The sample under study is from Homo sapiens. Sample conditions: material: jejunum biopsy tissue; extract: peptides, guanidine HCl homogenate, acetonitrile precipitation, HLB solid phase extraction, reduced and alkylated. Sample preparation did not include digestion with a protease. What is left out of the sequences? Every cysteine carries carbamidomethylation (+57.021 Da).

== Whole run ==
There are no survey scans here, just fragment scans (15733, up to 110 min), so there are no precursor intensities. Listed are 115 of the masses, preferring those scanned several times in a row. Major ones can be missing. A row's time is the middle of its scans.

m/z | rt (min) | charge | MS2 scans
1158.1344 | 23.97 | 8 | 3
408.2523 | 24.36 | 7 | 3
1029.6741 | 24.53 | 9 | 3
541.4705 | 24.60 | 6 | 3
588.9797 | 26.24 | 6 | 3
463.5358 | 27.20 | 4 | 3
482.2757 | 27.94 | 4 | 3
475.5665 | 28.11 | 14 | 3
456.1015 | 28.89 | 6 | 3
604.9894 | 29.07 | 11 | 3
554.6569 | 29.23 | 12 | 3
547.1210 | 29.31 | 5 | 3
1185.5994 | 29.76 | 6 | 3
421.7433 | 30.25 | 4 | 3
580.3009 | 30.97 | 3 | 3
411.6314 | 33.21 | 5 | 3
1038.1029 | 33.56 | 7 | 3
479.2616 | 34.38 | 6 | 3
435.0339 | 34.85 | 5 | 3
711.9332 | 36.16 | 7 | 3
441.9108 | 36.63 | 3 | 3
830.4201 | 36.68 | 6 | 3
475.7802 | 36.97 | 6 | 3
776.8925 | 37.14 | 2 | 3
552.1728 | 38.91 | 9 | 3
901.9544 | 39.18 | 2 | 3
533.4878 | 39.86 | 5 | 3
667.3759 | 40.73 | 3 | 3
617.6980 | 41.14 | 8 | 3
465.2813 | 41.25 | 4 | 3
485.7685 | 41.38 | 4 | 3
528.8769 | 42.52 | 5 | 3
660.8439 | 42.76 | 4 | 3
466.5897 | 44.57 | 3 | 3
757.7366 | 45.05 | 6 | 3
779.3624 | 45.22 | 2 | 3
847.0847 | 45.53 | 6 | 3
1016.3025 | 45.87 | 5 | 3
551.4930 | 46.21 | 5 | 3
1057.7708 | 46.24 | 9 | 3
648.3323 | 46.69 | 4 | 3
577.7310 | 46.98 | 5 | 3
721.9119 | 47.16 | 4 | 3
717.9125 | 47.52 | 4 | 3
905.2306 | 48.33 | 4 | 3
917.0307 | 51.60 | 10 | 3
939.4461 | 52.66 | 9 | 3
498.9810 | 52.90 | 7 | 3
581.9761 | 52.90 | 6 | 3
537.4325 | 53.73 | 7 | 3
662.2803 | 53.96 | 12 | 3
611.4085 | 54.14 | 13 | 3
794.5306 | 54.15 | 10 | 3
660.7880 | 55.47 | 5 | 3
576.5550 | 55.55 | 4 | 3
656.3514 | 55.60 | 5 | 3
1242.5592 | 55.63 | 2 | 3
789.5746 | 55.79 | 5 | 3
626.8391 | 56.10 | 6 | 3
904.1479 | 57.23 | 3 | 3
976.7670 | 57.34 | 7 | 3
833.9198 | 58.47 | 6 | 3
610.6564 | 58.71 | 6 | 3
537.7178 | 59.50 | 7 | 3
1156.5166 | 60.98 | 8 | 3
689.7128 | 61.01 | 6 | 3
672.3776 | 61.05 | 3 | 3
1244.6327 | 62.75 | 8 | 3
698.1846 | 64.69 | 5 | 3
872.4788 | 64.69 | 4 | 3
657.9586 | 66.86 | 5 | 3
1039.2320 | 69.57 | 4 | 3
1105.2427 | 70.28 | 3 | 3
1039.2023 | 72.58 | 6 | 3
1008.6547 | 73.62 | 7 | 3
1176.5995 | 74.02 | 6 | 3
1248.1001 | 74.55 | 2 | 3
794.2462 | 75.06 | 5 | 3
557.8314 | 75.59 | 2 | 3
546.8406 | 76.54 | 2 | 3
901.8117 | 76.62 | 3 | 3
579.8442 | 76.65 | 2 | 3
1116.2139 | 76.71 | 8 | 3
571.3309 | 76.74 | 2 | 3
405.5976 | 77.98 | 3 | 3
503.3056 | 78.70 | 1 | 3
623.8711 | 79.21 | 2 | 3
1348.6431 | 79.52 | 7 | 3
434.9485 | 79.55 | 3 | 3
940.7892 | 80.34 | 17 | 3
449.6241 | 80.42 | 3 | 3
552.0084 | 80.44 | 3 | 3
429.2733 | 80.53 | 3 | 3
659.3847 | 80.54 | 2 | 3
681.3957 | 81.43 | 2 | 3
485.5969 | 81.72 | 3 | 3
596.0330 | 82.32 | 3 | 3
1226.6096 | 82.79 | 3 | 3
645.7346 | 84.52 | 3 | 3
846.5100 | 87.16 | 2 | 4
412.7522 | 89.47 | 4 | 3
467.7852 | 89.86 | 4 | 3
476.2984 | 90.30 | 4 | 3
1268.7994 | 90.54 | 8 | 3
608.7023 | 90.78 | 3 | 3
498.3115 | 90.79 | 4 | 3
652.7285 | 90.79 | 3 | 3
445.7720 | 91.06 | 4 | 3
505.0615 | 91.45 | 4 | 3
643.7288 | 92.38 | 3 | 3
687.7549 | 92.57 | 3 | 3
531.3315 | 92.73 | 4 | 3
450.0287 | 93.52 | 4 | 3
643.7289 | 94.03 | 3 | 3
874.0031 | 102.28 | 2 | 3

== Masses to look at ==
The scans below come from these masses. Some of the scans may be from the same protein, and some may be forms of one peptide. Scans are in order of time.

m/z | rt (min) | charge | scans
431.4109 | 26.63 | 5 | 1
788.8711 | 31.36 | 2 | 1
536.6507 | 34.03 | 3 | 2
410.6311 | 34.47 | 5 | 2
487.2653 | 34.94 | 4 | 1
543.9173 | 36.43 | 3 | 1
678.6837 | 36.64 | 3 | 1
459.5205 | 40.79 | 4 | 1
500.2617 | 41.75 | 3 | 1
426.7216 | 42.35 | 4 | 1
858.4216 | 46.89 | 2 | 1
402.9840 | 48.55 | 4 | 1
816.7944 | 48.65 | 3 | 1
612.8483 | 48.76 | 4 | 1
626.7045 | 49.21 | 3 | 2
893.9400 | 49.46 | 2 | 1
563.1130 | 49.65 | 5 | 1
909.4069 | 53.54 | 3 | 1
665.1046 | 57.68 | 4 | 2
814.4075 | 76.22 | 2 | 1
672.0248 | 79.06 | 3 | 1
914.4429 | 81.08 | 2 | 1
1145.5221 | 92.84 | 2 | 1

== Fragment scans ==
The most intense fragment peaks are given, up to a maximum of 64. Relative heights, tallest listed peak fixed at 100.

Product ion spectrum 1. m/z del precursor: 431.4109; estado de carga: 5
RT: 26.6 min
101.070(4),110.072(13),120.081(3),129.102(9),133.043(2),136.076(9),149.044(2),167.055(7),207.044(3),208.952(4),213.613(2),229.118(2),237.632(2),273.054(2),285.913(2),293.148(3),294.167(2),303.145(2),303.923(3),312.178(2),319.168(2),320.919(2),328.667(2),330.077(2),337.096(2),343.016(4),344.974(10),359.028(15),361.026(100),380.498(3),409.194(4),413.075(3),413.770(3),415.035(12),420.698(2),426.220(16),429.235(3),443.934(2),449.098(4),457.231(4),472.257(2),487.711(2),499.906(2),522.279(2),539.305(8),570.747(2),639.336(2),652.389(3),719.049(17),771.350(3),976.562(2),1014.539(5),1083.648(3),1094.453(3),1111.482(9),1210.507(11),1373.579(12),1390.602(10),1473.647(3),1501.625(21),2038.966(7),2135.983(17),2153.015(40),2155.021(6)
Peptide call: YRHQADACHAYQIIHRN, 99%
From: Legumain (LGMN, Q99538)
Identified fragments: 2153.015: precursor, 1501.625: b_12, 426.220: y_3, 110.072: imm(H), 1373.579: b_11, 1210.507: b_10, 136.076: imm(Y), 539.305: y_4, 1014.539: y_8, 409.194: y_3-NH3, 101.070: imm(Q), 457.231: b_3, 652.389: y_5, 771.350: b_6, 293.148: b_4^2+, 429.235: a_3, 1473.647: a_12, 380.498: b_9^3+, 229.118: b_3^2+, 328.667: b_5^2+, 213.613: y_3^2+, 522.279: y_4-NH3, 133.043: imm(C(cam)), 499.906: y_12^3+, 303.145: b_2-NH3, 472.257: y_7^2+

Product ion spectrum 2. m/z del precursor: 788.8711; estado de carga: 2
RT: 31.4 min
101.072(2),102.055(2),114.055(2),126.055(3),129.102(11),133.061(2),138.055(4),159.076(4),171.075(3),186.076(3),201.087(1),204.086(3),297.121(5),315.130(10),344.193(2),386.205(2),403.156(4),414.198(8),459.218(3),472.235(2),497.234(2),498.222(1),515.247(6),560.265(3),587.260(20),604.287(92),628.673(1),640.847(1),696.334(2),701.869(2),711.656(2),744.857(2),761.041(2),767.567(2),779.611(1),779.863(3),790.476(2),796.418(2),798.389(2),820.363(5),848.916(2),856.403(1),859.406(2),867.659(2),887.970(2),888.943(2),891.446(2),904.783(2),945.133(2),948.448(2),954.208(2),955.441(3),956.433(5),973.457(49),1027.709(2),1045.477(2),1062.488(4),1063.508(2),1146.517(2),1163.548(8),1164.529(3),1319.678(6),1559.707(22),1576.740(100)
Peptide call: (ac)-ASNVTNKTDPRSMN, 99%
From: Heterogeneous nuclear ribonucleoproteins C1/C2 (HNRNPC, P07910)
Identified fragments: 1576.740: precursor, 604.287: y_5, 973.457: b_9, 587.260: y_5-NH3, 315.130: b_3, 1163.548: y_10, 414.198: b_4, 515.247: b_5, 956.433: b_9-NH3, 297.121: b_3-H2O, 820.363: y_7, 955.441: b_9-H2O, 779.863: precursor-H2O^2+, 459.218: int. NKTD, 497.234: b_5-H2O, 948.448: y_8, 1045.477: y_9-NH3, 114.055: b_1, 133.061: y_1, 1146.517: y_10-NH3, 344.193: int. TNK, 386.205: a_4, 472.235: int. PRSM, 201.087: b_2, 498.222: b_5-NH3

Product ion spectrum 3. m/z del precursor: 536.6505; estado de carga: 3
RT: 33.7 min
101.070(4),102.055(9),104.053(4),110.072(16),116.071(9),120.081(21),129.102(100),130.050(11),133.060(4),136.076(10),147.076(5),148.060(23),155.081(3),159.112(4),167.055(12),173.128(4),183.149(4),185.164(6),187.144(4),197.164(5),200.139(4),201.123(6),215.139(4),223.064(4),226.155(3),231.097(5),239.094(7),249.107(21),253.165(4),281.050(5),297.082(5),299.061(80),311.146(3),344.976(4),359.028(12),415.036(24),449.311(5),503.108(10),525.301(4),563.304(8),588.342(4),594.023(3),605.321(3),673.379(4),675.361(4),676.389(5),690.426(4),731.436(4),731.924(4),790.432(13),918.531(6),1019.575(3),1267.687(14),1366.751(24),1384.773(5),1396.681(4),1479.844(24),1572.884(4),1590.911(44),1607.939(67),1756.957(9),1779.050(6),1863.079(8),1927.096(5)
Peptide call: KLVTTFKNIKSVTE, 99%
From: Fatty acid-binding protein, liver (FABP1, P07148)
Identified fragments: 1607.939: precursor, 1479.844: y_13, 1366.751: y_12, 148.060: y_1, 120.081: imm(F), 249.107: y_2, 1267.687: y_11, 790.432: y_7, 130.050: y_1-H2O, 102.055: imm(E), 563.304: y_5, 918.531: y_8, 676.389: y_6, 231.097: y_2-H2O, 731.924: y_13-NH3^2+, 690.426: b_6, 675.361: y_12-NH3^2+, 673.379: b_6-NH3

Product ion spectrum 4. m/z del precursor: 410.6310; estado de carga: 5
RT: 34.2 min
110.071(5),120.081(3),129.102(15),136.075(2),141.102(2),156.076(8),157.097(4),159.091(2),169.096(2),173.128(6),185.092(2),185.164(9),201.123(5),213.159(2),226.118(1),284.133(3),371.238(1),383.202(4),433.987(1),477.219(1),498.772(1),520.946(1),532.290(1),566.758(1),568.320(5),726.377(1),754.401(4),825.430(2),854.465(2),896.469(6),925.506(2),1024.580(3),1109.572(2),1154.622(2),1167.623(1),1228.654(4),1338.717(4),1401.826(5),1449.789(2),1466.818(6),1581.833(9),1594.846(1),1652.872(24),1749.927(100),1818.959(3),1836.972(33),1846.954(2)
Peptide call: VLSPADKTNVKAAWGKVGAH, 99%
From: Hemoglobin subunit alpha (HBA1, P69905) (or a close relative)
Identified fragments: 1749.927: y_17, 1836.972: y_18, 1652.872: y_16, 129.102: int. VG-CO, 1581.833: y_15, 185.164: a_2, 156.076: y_1, 896.469: y_9, 173.128: int. LS-CO, 1466.818: y_14, 110.071: imm(H), 568.320: y_6, 201.123: int. LS, 1338.717: y_13, 754.401: y_7, 157.097: int. VG, 383.202: y_4, 1818.959: y_18-H2O, 1024.580: y_10, 284.133: y_3, 141.102: int. PA-CO, 825.430: y_8, 213.159: b_2, 185.092: int. SP, 1449.789: y_14-NH3, 159.091: imm(W), 169.096: int. PA

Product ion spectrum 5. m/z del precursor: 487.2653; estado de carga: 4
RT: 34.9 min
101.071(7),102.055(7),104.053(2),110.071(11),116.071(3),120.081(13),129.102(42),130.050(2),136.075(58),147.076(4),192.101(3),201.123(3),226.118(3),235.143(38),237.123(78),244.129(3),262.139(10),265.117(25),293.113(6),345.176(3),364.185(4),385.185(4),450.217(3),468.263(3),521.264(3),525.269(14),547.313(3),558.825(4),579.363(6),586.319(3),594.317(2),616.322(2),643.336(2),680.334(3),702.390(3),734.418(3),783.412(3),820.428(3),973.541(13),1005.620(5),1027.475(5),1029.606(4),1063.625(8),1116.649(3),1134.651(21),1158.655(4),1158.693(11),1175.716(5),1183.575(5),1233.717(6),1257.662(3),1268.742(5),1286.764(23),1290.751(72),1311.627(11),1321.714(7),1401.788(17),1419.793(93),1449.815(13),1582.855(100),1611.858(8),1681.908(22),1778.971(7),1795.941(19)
Peptide call: TYVYEGVEAKRIFKKD, 99%
From: Fatty acid-binding protein, intestinal (FABP2, P12104)
Identified fragments: 1582.855: y_13, 1419.793: y_12, 237.123: a_2, 1290.751: y_11, 136.075: imm(Y), 265.117: b_2, 1681.908: y_14, 1134.651: y_9, 1401.788: y_12-H2O, 120.081: imm(F), 262.139: y_2, 102.055: imm(E), 293.113: int. YE, 1233.717: y_10, 1005.620: y_8, 364.185: b_3, 558.825: y_9-H2O^2+, 244.129: y_2-H2O, 1116.649: y_9-H2O, 783.412: y_13-NH3^2+

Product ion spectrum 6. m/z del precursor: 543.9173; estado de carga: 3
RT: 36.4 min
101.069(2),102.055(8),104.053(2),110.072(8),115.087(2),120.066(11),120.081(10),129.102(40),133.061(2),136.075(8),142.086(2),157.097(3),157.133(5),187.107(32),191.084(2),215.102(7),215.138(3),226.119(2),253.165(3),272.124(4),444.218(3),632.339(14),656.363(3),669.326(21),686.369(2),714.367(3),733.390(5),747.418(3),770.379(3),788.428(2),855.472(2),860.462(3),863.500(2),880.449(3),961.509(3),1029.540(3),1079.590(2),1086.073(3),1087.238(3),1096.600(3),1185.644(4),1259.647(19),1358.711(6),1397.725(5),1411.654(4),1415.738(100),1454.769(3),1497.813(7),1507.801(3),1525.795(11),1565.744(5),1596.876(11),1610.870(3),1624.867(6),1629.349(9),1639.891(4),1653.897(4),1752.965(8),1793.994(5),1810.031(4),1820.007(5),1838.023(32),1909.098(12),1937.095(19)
Peptide call: M(ox)AGCDKAFTPFSGPK, 90%
From: Xaa-Pro dipeptidase (PEPD, P12955)
Identified fragments: 129.102: y_1-H2O, 669.326: y_12-NH3^2+, 632.339: y_6, 120.081: imm(F), 733.390: y_7, 1411.654: y_13, 880.449: y_8, 104.053: imm(M), 191.084: a_2, 1079.590: y_10

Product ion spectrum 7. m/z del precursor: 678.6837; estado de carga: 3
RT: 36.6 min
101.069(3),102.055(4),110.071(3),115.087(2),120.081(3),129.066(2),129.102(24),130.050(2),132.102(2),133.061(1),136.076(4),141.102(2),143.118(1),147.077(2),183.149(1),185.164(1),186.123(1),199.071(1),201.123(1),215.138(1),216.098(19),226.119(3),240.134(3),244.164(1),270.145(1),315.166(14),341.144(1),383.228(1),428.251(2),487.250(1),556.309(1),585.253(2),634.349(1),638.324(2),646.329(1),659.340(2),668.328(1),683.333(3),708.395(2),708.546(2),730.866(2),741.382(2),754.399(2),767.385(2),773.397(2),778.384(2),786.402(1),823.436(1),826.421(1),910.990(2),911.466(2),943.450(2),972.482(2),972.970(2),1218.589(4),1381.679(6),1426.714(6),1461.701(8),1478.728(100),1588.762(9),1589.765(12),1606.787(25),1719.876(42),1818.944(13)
Peptide call: TNVLQPPANRPQERGDEL, 90%
From: Transforming growth factor-beta-induced protein ig-h3 (TGFBI, Q15582)
Identified fragments: 1478.728: y_13, 1719.876: y_15, 1606.787: y_14, 216.098: b_2, 315.166: b_3, 1818.944: y_16, 1589.765: y_14-NH3, 1461.701: y_13-NH3, 1381.679: y_12, 102.055: imm(E), 101.069: imm(Q), 226.119: int. QP, 730.866: y_13-H2O^2+, 428.251: b_4, 943.450: y_8, 132.102: y_1, 556.309: b_5, 199.071: b_2-NH3

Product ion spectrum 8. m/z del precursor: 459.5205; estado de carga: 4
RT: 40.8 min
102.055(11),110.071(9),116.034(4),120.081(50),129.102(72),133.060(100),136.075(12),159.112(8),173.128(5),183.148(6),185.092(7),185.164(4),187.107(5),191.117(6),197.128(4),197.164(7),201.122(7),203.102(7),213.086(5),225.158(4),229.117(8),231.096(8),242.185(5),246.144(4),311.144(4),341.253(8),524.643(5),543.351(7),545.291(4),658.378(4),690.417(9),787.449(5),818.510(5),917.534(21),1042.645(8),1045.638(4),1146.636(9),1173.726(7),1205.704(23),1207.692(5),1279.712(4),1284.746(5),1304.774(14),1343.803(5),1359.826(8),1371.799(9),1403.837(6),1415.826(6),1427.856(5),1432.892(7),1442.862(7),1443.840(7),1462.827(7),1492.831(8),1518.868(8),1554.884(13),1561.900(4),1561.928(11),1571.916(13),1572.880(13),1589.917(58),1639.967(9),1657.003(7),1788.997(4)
Peptide call: KLVTTFKNIKSVTELN, 99%
From: Fatty acid-binding protein, liver (FABP1, P07148)
Identified fragments: 133.060: y_1, 1589.917: b_14, 120.081: imm(F), 1571.916: b_14-H2O, 1572.880: b_14-NH3, 1561.928: a_14, 102.055: imm(E), 690.417: b_6, 341.253: b_3, 1359.826: b_12, 229.117: y_2-NH3, 159.112: int. SV-CO, 231.096: int. TE, 185.092: int. TT-H2O, 1173.726: b_10, 203.102: int. TT, 543.351: b_5, 1443.840: b_13-NH3, 201.122: int. VT, 1442.862: b_13-H2O, 242.185: b_2, 818.510: b_7, 173.128: int. VT-CO, 213.086: int. TE-H2O, 187.107: int. SV, 225.158: b_2-NH3, 116.034: y_1-NH3, 1045.638: b_9, 246.144: y_2

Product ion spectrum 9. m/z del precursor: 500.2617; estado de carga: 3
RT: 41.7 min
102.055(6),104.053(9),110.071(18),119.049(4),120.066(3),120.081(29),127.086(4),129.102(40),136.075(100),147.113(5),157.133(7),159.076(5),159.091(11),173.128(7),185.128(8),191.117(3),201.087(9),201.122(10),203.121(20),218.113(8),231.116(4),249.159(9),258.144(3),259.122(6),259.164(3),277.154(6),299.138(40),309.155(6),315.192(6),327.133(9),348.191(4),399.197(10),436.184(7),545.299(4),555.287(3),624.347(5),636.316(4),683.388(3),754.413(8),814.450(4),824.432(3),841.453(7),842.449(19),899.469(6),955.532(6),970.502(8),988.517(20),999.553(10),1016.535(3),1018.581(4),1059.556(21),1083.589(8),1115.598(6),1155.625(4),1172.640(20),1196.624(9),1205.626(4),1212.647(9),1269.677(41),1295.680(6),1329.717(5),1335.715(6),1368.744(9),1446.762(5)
Peptide call: YYLAFSAKSHIQA, 99%
From: Translocon-associated protein subunit delta (SSR4, P51571)
Identified fragments: 136.075: imm(Y), 299.138: a_2, 120.081: imm(F), 1059.556: y_10, 1172.640: y_11, 988.517: y_9, 110.071: imm(H), 327.133: b_2, 201.087: y_2-NH3, 249.159: int. YL-CO, 970.502: y_9-H2O, 218.113: y_2, 185.128: int. LA, 754.413: y_7, 841.453: y_8, 157.133: int. LA-CO, 1335.715: y_12, 277.154: int. YL, 159.076: int. SA, 348.191: int. YLA, 555.287: y_5, 683.388: y_6, 824.432: y_8-NH3

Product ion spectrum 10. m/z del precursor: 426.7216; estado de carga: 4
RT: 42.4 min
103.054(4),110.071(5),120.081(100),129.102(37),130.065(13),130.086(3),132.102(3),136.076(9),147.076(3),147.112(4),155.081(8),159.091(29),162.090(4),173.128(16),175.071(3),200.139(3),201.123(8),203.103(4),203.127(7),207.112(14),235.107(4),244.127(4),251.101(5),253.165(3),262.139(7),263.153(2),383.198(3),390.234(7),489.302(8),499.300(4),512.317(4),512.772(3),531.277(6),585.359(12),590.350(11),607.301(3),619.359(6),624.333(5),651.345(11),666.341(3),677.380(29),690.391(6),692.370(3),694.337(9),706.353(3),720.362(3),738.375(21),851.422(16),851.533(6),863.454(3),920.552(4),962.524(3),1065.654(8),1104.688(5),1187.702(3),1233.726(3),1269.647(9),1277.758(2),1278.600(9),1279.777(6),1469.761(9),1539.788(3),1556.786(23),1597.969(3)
Peptide call: FSSLKDYWSTVKDK, 99%
From: Apolipoprotein C-III (APOC3, P02656)
Identified fragments: 120.081: imm(F), 129.102: y_1-H2O, 159.091: imm(W), 677.380: y_6, 1556.786: y_13, 173.128: int. SL-CO, 207.112: a_2, 590.350: y_5, 1469.761: y_12, 136.076: imm(Y), 1269.647: y_10, 201.123: int. SL, 489.302: y_4, 390.234: y_3, 262.139: y_2, 147.112: y_1, 235.107: b_2, 244.127: y_2-H2O, 863.454: y_7, 147.076: int. SS-CO, 175.071: int. SS, 130.086: y_1-NH3

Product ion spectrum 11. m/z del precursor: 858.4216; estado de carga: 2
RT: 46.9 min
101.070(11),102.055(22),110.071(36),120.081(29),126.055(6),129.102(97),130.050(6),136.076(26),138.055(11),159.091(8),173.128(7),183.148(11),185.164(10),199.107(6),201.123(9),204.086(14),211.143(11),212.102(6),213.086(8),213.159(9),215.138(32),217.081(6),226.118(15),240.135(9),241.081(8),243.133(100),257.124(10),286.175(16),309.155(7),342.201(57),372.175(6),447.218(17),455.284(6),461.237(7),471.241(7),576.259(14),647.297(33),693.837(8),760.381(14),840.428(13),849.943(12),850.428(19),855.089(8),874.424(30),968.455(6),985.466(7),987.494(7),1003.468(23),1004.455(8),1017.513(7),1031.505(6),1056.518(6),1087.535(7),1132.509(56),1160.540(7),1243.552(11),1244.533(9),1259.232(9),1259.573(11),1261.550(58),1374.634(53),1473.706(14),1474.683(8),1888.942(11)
Peptide call: LEVLEEENLAENADK, 99%
From: Ornithine aminotransferase, mitochondrial (OAT, P04181)
Identified fragments: 243.133: b_2, 129.102: y_1-H2O, 1261.550: y_11, 342.201: b_3, 1132.509: y_10, 1374.634: y_12, 647.297: y_6, 215.138: a_2, 874.424: y_8, 1003.468: y_9, 102.055: imm(E), 447.218: y_4, 576.259: y_5, 760.381: y_7, 1473.706: y_13, 185.164: int. VL-CO, 213.159: int. VL, 1244.533: y_11-NH3, 471.241: int. EVLE, 455.284: b_4, 372.175: int. LEE

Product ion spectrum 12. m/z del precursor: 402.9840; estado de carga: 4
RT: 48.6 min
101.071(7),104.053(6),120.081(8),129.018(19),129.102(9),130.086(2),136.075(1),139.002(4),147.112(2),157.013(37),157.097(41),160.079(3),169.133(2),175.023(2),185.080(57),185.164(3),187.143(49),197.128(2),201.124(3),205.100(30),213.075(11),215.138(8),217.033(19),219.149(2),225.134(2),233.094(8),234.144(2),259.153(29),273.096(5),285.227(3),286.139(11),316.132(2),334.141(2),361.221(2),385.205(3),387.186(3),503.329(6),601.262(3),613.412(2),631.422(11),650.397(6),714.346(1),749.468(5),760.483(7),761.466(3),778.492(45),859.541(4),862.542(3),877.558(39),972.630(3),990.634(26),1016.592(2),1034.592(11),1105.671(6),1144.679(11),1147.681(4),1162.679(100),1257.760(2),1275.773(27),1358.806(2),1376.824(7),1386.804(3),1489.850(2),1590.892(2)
Peptide call: TMTLGDIVFKRISK, 99%
From: Fatty acid-binding protein, liver (FABP1, P07148)
Identified fragments: 1162.679: y_10, 187.143: int. TL-CO, 778.492: y_6, 877.558: y_7, 205.100: a_2, 1275.773: y_11, 990.634: y_8, 286.139: int. LGD, 631.422: y_5, 1144.679: y_10-H2O, 129.102: y_1-H2O, 233.094: b_2, 215.138: int. TL, 120.081: imm(F), 1376.824: y_12, 760.483: y_6-H2O, 503.329: y_4, 1105.671: y_9, 104.053: imm(M), 859.541: y_7-H2O, 385.205: int. GDIV, 761.466: y_6-NH3, 972.630: y_8-H2O, 387.186: int. TLGD, 601.262: b_6-H2O, 201.124: int. IS, 234.144: y_2, 147.112: y_1, 334.141: b_3, 316.132: b_3-H2O, 1489.850: y_13-H2O, 1257.760: y_11-H2O, 613.412: y_5-H2O, 1358.806: y_12-H2O, 197.128: int. TL-H2O, 130.086: y_1-NH3, 714.346: b_7-H2O

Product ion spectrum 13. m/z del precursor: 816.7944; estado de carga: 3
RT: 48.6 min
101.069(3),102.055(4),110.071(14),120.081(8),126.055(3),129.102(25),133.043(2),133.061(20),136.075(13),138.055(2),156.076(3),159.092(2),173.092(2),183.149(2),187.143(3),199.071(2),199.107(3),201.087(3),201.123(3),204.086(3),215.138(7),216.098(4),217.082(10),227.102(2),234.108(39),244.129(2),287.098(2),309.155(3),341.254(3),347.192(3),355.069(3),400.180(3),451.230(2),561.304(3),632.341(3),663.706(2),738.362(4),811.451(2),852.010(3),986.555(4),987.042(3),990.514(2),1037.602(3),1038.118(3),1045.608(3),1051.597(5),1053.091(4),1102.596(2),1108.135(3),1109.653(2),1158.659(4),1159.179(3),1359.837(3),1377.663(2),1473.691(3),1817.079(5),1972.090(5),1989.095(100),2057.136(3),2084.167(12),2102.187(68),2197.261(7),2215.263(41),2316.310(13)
Against scan 8, the neutral mass is about 613.31 Da heavier. Shared peaks include scan 8's b_3, b_12 and y_1.
Peptide call: KLVTTFKNIKSVTELNGDIITN, 90%
From: Fatty acid-binding protein, liver (FABP1, P07148)
Identified fragments: 1989.095: b_18, 2102.187: b_19, 2215.263: b_20, 234.108: y_2, 133.061: y_1, 2316.310: b_21, 2084.167: b_19-H2O, 217.082: y_2-NH3, 120.081: imm(F), 215.138: int. IT, 2197.261: b_20-H2O, 1051.597: b_19^2+, 102.055: imm(E), 1158.659: b_21^2+, 216.098: y_2-H2O, 1359.837: b_12, 347.192: y_3, 201.123: int. VT, 341.254: b_3, 187.143: int. IT-CO, 852.010: b_15^2+, 1108.135: b_20^2+, 400.180: int. LNGD, 287.098: int. NGD

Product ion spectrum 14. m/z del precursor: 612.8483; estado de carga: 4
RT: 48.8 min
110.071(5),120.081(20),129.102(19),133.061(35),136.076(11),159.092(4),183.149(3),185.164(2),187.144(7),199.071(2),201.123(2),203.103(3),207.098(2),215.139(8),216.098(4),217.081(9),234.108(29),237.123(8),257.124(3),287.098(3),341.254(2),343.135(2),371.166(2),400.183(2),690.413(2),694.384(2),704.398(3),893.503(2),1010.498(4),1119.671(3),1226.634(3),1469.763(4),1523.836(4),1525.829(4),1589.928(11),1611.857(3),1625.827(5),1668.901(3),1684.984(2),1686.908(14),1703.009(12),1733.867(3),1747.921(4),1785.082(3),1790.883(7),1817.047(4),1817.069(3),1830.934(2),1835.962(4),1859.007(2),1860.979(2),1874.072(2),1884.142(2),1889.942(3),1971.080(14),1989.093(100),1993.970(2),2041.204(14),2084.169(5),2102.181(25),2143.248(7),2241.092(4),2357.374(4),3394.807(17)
The same neutral mass as scan 13, at another charge and at about the same time. Recurring here: scan 13's b_3, b_18, b_19, y_1 and y_2.
Peptide call: KLVTTFKNIKSVTELNGDIITN, 90%
From: Fatty acid-binding protein, liver (FABP1, P07148)
Identified fragments: 1989.093: b_18, 133.061: y_1, 234.108: y_2, 2102.181: b_19, 120.081: imm(F), 1971.080: b_18-H2O, 1703.009: b_15, 1589.928: b_14, 217.081: y_2-NH3, 215.139: int. IT, 187.144: int. IT-CO, 2084.169: b_19-H2O, 1817.047: b_16, 216.098: y_2-H2O, 203.103: int. TT, 287.098: int. NGD, 201.123: int. VT, 1684.984: b_15-H2O, 690.413: b_6, 1874.072: b_17, 341.254: b_3, 400.183: int. LNGD

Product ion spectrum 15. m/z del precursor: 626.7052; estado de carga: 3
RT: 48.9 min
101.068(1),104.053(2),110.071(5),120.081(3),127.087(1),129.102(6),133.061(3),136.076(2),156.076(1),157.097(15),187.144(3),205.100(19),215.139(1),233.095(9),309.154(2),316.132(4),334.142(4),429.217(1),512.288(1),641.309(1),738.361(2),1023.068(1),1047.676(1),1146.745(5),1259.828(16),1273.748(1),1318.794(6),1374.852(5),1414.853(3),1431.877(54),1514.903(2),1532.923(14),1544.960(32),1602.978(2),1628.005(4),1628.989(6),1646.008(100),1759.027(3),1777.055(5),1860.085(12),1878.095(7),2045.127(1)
Against scan 12, this peptide measures about 269.19 Da heavier. Recurring here: that scan's b_2 and b_3. Moved by the same mass: scan 12's y_6 to 1047.676 (y_8 here), y_7 to 1146.745 (y_9 here), y_8 to 1259.828 (y_10 here), y_9 to 1374.852 (y_11 here), y_10 to 1431.877 (y_12 here).
Peptide call: TMTLGDIVFKRISKRI, 99%
From: Fatty acid-binding protein, liver (FABP1, P07148)
Identified fragments: 1646.008: y_14, 1431.877: y_12, 1544.960: y_13, 205.100: a_2, 1259.828: y_10, 233.095: b_2, 1878.095: precursor, 1628.989: y_14-NH3, 1777.055: y_15, 1374.852: y_11, 1146.745: y_9, 334.142: b_3, 1628.005: y_14-H2O, 316.132: b_3-H2O, 187.144: int. TL-CO, 1414.853: y_12-NH3, 1759.027: y_15-H2O, 120.081: imm(F), 104.053: imm(M), 1047.676: y_8, 215.139: int. TL, 429.217: b_4-H2O

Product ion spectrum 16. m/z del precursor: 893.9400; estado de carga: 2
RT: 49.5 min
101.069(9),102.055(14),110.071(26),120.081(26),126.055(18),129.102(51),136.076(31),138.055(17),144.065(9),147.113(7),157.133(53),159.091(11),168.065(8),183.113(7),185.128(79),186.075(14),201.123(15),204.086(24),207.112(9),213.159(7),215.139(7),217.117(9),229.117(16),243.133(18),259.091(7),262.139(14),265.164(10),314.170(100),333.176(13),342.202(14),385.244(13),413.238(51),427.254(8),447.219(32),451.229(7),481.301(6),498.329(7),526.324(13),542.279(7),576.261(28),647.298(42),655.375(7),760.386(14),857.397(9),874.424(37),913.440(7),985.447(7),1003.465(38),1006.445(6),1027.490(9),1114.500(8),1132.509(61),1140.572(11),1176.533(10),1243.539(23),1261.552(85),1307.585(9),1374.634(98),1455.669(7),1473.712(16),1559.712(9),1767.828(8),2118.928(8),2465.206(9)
Compared with scan 11, the neutral mass is about 71.04 Da heavier. Recurring here: that scan's y_6, y_7, y_8, y_9, y_10, y_11, y_12 and y_13. Shifted by that mass: scan 11's b_2 to 314.170 (b_3 here), b_3 to 413.238 (b_4 here), b_4 to 526.324 (b_5 here).
Peptide call: ALEVLEEENLAENADK, 99%
From: Ornithine aminotransferase, mitochondrial (OAT, P04181)
Identified fragments: 314.170: b_3, 1374.634: y_12, 1261.552: y_11, 185.128: b_2, 1132.509: y_10, 157.133: a_2, 413.238: b_4, 129.102: y_1-H2O, 647.298: y_6, 1003.465: y_9, 874.424: y_8, 447.219: y_4, 576.261: y_5, 1243.539: y_11-H2O, 243.133: int. LE, 229.117: int. EV, 1473.712: y_13, 201.123: int. EV-CO, 342.202: int. LEV, 102.055: imm(E), 262.139: y_2, 760.386: y_7, 385.244: a_4, 526.324: b_5, 333.176: y_3, 1140.572: b_10, 857.397: y_8-NH3, 1027.490: b_9, 1114.500: y_10-H2O, 215.139: int. LE-CO, 498.329: a_5, 259.091: int. EE, 213.159: int. VL, 147.113: y_1

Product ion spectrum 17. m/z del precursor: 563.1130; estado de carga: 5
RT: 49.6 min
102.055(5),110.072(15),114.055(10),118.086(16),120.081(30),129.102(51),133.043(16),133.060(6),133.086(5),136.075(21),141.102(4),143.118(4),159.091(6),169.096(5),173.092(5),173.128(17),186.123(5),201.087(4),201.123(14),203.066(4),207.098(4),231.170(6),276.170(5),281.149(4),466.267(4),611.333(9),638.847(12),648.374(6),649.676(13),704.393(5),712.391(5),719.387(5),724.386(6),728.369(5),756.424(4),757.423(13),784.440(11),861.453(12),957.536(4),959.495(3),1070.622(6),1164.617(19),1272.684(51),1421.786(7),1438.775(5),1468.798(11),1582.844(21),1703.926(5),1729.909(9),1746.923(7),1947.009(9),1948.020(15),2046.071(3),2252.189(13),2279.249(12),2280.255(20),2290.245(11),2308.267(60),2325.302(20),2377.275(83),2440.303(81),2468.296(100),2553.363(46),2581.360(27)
Peptide call: SDLHAHKLRVDPVNFKLLSHCLLV, 90%
From: Hemoglobin subunit alpha (HBA1, P69905) (or a close relative)
Identified fragments: 2468.296: b_21, 2440.303: a_21, 2308.267: b_20, 1272.684: b_11, 120.081: imm(F), 2581.360: b_22, 1582.844: b_14, 2280.255: a_20, 118.086: y_1, 133.043: imm(C(cam)), 110.072: imm(H), 1468.798: b_13, 2290.245: b_20-H2O, 1729.909: b_15, 231.170: y_2, 728.369: y_6, 203.066: b_2

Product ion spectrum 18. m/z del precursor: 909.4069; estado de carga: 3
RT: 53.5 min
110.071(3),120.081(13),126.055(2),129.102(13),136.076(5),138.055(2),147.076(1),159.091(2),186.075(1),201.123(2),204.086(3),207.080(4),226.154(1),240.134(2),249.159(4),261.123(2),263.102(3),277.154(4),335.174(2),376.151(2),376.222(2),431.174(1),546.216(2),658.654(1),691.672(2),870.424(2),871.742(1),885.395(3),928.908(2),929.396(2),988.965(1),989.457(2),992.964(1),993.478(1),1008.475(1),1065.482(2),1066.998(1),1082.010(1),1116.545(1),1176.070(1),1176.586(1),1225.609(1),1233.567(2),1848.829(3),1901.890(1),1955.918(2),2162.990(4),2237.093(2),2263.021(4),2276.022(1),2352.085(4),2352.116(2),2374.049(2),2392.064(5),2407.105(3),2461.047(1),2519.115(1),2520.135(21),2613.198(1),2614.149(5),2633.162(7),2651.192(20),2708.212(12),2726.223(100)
Peptide call: (ac)-AFDSTWKVDRSENYDKFMEKMG, 90%
From: Fatty acid-binding protein, intestinal (FABP2, P12104)
Identified fragments: 2726.223: precursor, 2520.135: b_20, 2651.192: b_21, 120.081: imm(F), 2633.162: b_21-H2O, 2392.064: b_19, 136.076: imm(Y), 2263.021: b_18, 207.080: y_2, 2162.990: y_17, 1848.829: y_15, 928.908: b_15^2+, 335.174: y_3, 546.216: b_5-H2O, 2374.049: b_19-H2O, 261.123: b_2, 1233.567: y_20^2+, 376.151: b_3, 870.424: y_7, 159.091: imm(W), 2613.198: y_21, 988.965: y_16^2+, 1082.010: y_17^2+, 992.964: b_16^2+

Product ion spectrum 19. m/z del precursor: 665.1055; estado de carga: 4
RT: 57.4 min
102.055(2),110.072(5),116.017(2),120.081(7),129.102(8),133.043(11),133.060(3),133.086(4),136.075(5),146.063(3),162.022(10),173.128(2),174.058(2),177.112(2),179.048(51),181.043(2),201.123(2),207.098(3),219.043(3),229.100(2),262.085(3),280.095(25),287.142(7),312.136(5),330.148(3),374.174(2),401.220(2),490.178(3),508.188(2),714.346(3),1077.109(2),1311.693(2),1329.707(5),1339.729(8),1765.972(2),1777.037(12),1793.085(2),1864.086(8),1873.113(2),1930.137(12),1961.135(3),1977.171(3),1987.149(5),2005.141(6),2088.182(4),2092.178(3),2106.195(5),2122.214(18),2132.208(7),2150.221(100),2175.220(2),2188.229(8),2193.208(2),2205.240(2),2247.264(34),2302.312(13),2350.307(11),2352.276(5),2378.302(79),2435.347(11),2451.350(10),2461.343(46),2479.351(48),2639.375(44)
Peptide call: (ac)-MLSPKDILRKDLKLVHGYPMTC, 99%
From: Sulfotransferase 1B1 (SULT1B1, O43704)
Identified fragments: 2150.221: b_18, 2378.302: b_20, 179.048: y_1, 2479.351: b_21, 2461.343: b_21-H2O, 2247.264: b_19, 280.095: y_2, 2122.214: a_18, 1930.137: b_16, 2350.307: a_20, 133.043: imm(C(cam)), 2451.350: a_21, 1339.729: b_11, 287.142: b_2, 2132.208: b_18-H2O, 110.072: imm(H), 136.075: imm(Y), 1987.149: b_17, 312.136: int. PMT-H2O, 714.346: b_6, 262.085: y_2-H2O, 490.178: y_4-H2O, 146.063: a_1, 330.148: int. PMT, 201.123: int. LS, 229.100: int. PM, 174.058: b_1, 173.128: int. LS-CO, 508.188: y_4, 374.174: b_3

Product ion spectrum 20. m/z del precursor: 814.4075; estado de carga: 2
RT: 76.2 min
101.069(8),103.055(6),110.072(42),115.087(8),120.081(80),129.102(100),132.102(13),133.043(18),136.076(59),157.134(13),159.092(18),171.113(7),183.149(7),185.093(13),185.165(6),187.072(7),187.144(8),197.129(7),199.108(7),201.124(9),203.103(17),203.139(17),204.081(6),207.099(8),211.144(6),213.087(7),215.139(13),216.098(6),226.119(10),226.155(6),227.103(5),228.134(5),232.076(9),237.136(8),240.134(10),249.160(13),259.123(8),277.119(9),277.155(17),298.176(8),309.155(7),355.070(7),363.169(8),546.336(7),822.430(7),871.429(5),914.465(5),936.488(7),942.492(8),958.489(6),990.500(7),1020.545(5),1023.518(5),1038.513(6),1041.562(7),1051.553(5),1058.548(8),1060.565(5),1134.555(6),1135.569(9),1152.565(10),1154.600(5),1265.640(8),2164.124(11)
Peptide call: YLVGLFEDTNLCAI, 99%
From: Histone H3.3 (H3-3A, P84243) (or a close relative)
Identified fragments: 120.081: imm(F), 136.076: imm(Y), 133.043: imm(C(cam)), 277.155: b_2, 203.139: y_2, 249.160: a_2, 132.102: y_1, 1152.565: b_10, 1265.640: b_11, 363.169: y_3, 546.336: b_5, 822.430: b_7, 1038.513: b_9, 1134.555: b_10-H2O

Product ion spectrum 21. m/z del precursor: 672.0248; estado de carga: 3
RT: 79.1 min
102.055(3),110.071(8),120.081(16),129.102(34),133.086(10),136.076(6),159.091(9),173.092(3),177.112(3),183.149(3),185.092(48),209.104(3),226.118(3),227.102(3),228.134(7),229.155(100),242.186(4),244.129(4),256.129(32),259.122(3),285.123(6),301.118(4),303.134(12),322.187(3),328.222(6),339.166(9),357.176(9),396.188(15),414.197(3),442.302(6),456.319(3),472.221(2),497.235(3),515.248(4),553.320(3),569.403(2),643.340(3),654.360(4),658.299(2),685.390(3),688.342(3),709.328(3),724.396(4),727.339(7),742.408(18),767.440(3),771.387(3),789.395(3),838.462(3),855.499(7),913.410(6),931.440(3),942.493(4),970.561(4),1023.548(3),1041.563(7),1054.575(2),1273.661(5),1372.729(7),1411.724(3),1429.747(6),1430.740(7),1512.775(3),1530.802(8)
Peptide call: (ac)-AAATGPSFWLGNETLKVPL, 99%
From: Xaa-Pro dipeptidase (PEPD, P12955)
Identified fragments: 229.155: y_2, 185.092: b_2, 256.129: b_3, 120.081: imm(F), 396.188: b_5-H2O, 339.166: b_4-H2O, 357.176: b_4, 159.091: imm(W), 727.339: b_8-H2O, 228.134: a_3, 442.302: int. TLKV, 913.410: b_9-H2O, 328.222: y_3, 242.186: int. LK, 970.561: y_9, 942.493: y_18-NH3^2+, 244.129: int. AAT, 688.342: int. PSFWLG, 456.319: y_4, 931.440: b_9, 414.197: b_5, 173.092: int. AT, 226.118: int. AAT-H2O, 102.055: imm(E), 569.403: y_5

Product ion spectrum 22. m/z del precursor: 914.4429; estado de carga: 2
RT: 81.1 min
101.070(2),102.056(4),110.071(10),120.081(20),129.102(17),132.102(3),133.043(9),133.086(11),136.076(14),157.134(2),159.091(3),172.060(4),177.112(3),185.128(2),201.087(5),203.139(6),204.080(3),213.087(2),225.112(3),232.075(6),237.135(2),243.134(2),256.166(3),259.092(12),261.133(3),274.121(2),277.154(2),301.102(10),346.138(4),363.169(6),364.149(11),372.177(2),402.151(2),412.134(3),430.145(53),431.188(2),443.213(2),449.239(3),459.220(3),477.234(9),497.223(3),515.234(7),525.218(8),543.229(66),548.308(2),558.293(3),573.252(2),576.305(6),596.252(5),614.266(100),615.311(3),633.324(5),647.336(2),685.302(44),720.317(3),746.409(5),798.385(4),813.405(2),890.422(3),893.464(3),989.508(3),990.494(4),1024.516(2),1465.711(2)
Relative to scan 20, this peptide measures about 200.07 Da heavier. Shared peaks include scan 20's y_1, y_2 and y_3. Moved by the same mass: scan 20's b_2 to 477.234 (b_4 here), b_5 to 746.409 (b_7 here), b_11 to 1465.711 (b_13 here).
Peptide call: EAYLVGLFEDTNLCAI, 99%
From: Histone H3.3 (H3-3A, P84243) (or a close relative)
Identified fragments: 120.081: imm(F), 136.076: imm(Y), 364.149: b_3, 477.234: b_4, 133.043: imm(C(cam)), 363.169: y_3, 203.139: y_2, 576.305: b_5, 633.324: b_6, 746.409: b_7, 201.087: b_2, 102.056: a_1, 346.138: b_3-H2O, 459.220: b_4-H2O, 615.311: b_6-H2O, 558.293: b_5-H2O, 449.239: a_4, 132.102: y_1, 185.128: y_2-H2O, 1465.711: b_13, 548.308: a_5

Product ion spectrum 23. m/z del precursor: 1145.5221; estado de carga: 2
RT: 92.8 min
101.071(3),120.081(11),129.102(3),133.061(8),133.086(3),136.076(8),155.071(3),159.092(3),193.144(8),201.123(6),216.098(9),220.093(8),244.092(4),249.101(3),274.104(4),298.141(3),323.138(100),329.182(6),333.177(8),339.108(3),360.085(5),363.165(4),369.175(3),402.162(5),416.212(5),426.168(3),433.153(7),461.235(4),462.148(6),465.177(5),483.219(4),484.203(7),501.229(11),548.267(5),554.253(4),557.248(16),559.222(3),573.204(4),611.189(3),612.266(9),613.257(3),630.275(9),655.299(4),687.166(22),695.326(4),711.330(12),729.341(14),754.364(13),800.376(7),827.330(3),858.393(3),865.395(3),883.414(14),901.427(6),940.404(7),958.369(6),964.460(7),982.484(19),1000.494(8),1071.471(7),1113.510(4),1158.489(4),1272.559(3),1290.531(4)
Peptide call: EVSADQVATVMWDYFSQLSN, 99%
From: Apolipoprotein A-IV (APOA4, P06727)
Identified fragments: 982.484: b_10-H2O, 729.341: b_7, 883.414: b_9-H2O, 711.330: b_7-H2O, 120.081: imm(F), 630.275: b_6, 612.266: b_6-H2O, 133.061: y_1, 220.093: y_2, 136.076: imm(Y), 1000.494: b_10, 333.177: y_3, 433.153: int. MWD, 800.376: b_8, 484.203: b_5-H2O, 329.182: int. SQL, 901.427: b_9, 201.123: a_2, 548.267: y_5, 402.162: int. SADQ, 416.212: int. SQLS, 465.177: int. WDY, 274.104: int. SAD, 461.235: y_4, 363.165: int. FSQ, 369.175: b_4-H2O, 298.141: b_3-H2O, 159.092: imm(W), 101.071: imm(Q), 426.168: int. DYF, 858.393: y_7

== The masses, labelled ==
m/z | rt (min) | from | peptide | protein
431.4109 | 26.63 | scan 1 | YRHQADACHAYQIIHRN | LGMN
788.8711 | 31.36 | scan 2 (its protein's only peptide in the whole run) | (ac)-ASNVTNKTDPRSMN | HNRNPC (rests on one peptide)
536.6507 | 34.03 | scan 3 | KLVTTFKNIKSVTE | FABP1
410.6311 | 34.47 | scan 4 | VLSPADKTNVKAAWGKVGAH | HBA1 (or a close relative)
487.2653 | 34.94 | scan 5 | TYVYEGVEAKRIFKKD | FABP2
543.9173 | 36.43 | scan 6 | M(ox)AGCDKAFTPFSGPK | PEPD
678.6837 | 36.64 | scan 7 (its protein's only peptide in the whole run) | TNVLQPPANRPQERGDEL | TGFBI (rests on one peptide)
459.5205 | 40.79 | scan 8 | KLVTTFKNIKSVTELN | FABP1
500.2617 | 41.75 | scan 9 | YYLAFSAKSHIQA | SSR4
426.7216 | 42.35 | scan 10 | FSSLKDYWSTVKDK | APOC3
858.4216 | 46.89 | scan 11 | LEVLEEENLAENADK | OAT
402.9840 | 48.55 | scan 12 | TMTLGDIVFKRISK | FABP1
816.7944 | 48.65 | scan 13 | KLVTTFKNIKSVTELNGDIITN | FABP1
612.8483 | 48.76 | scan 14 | KLVTTFKNIKSVTELNGDIITN | FABP1
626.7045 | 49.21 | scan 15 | TMTLGDIVFKRISKRI | FABP1
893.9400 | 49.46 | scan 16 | ALEVLEEENLAENADK | OAT
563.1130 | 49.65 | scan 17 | SDLHAHKLRVDPVNFKLLSHCLLV | HBA1 (or a close relative)
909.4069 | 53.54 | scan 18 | (ac)-AFDSTWKVDRSENYDKFMEKMG | FABP2
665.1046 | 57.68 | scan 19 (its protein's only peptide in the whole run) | (ac)-MLSPKDILRKDLKLVHGYPMTC | SULT1B1 (rests on one peptide)
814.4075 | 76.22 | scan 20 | YLVGLFEDTNLCAI | H3-3A (or a close relative)
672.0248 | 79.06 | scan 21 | (ac)-AAATGPSFWLGNETLKVPL | PEPD
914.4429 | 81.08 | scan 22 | EAYLVGLFEDTNLCAI | H3-3A (or a close relative)
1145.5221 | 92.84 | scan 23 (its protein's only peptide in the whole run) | EVSADQVATVMWDYFSQLSN | APOA4 (rests on one peptide)

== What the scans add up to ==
- Scans 3, 8, 12, 13, 14 and 15: 5 peptides of Fatty acid-binding protein, liver (FABP1, P07148). These scans cover residues 90-127 of its 127 residues.
- Scans 4 and 17: 2 peptides of Hemoglobin subunit alpha (HBA1, P69905). These scans cover residues 2-21 and 85-108 of its 142 residues.
- Scans 5 and 18: 2 peptides of Fatty acid-binding protein, intestinal (FABP2, P12104). These scans cover residues 2-23 and 117-132 of its 132 residues.
- Scans 6 and 21: 2 peptides of Xaa-Pro dipeptidase (PEPD, P12955). These scans cover residues 2-20 and 479-493 of its 493 residues.
- Scans 11 and 16: 2 peptides of Ornithine aminotransferase, mitochondrial (OAT, P04181). These scans cover residues 336-351 of its 439 residues.
- Scans 20 and 22: 2 peptides of Histone H3.3 (H3-3A, P84243). These scans cover residues 98-113 of its 136 residues. Each could also come from a close relative.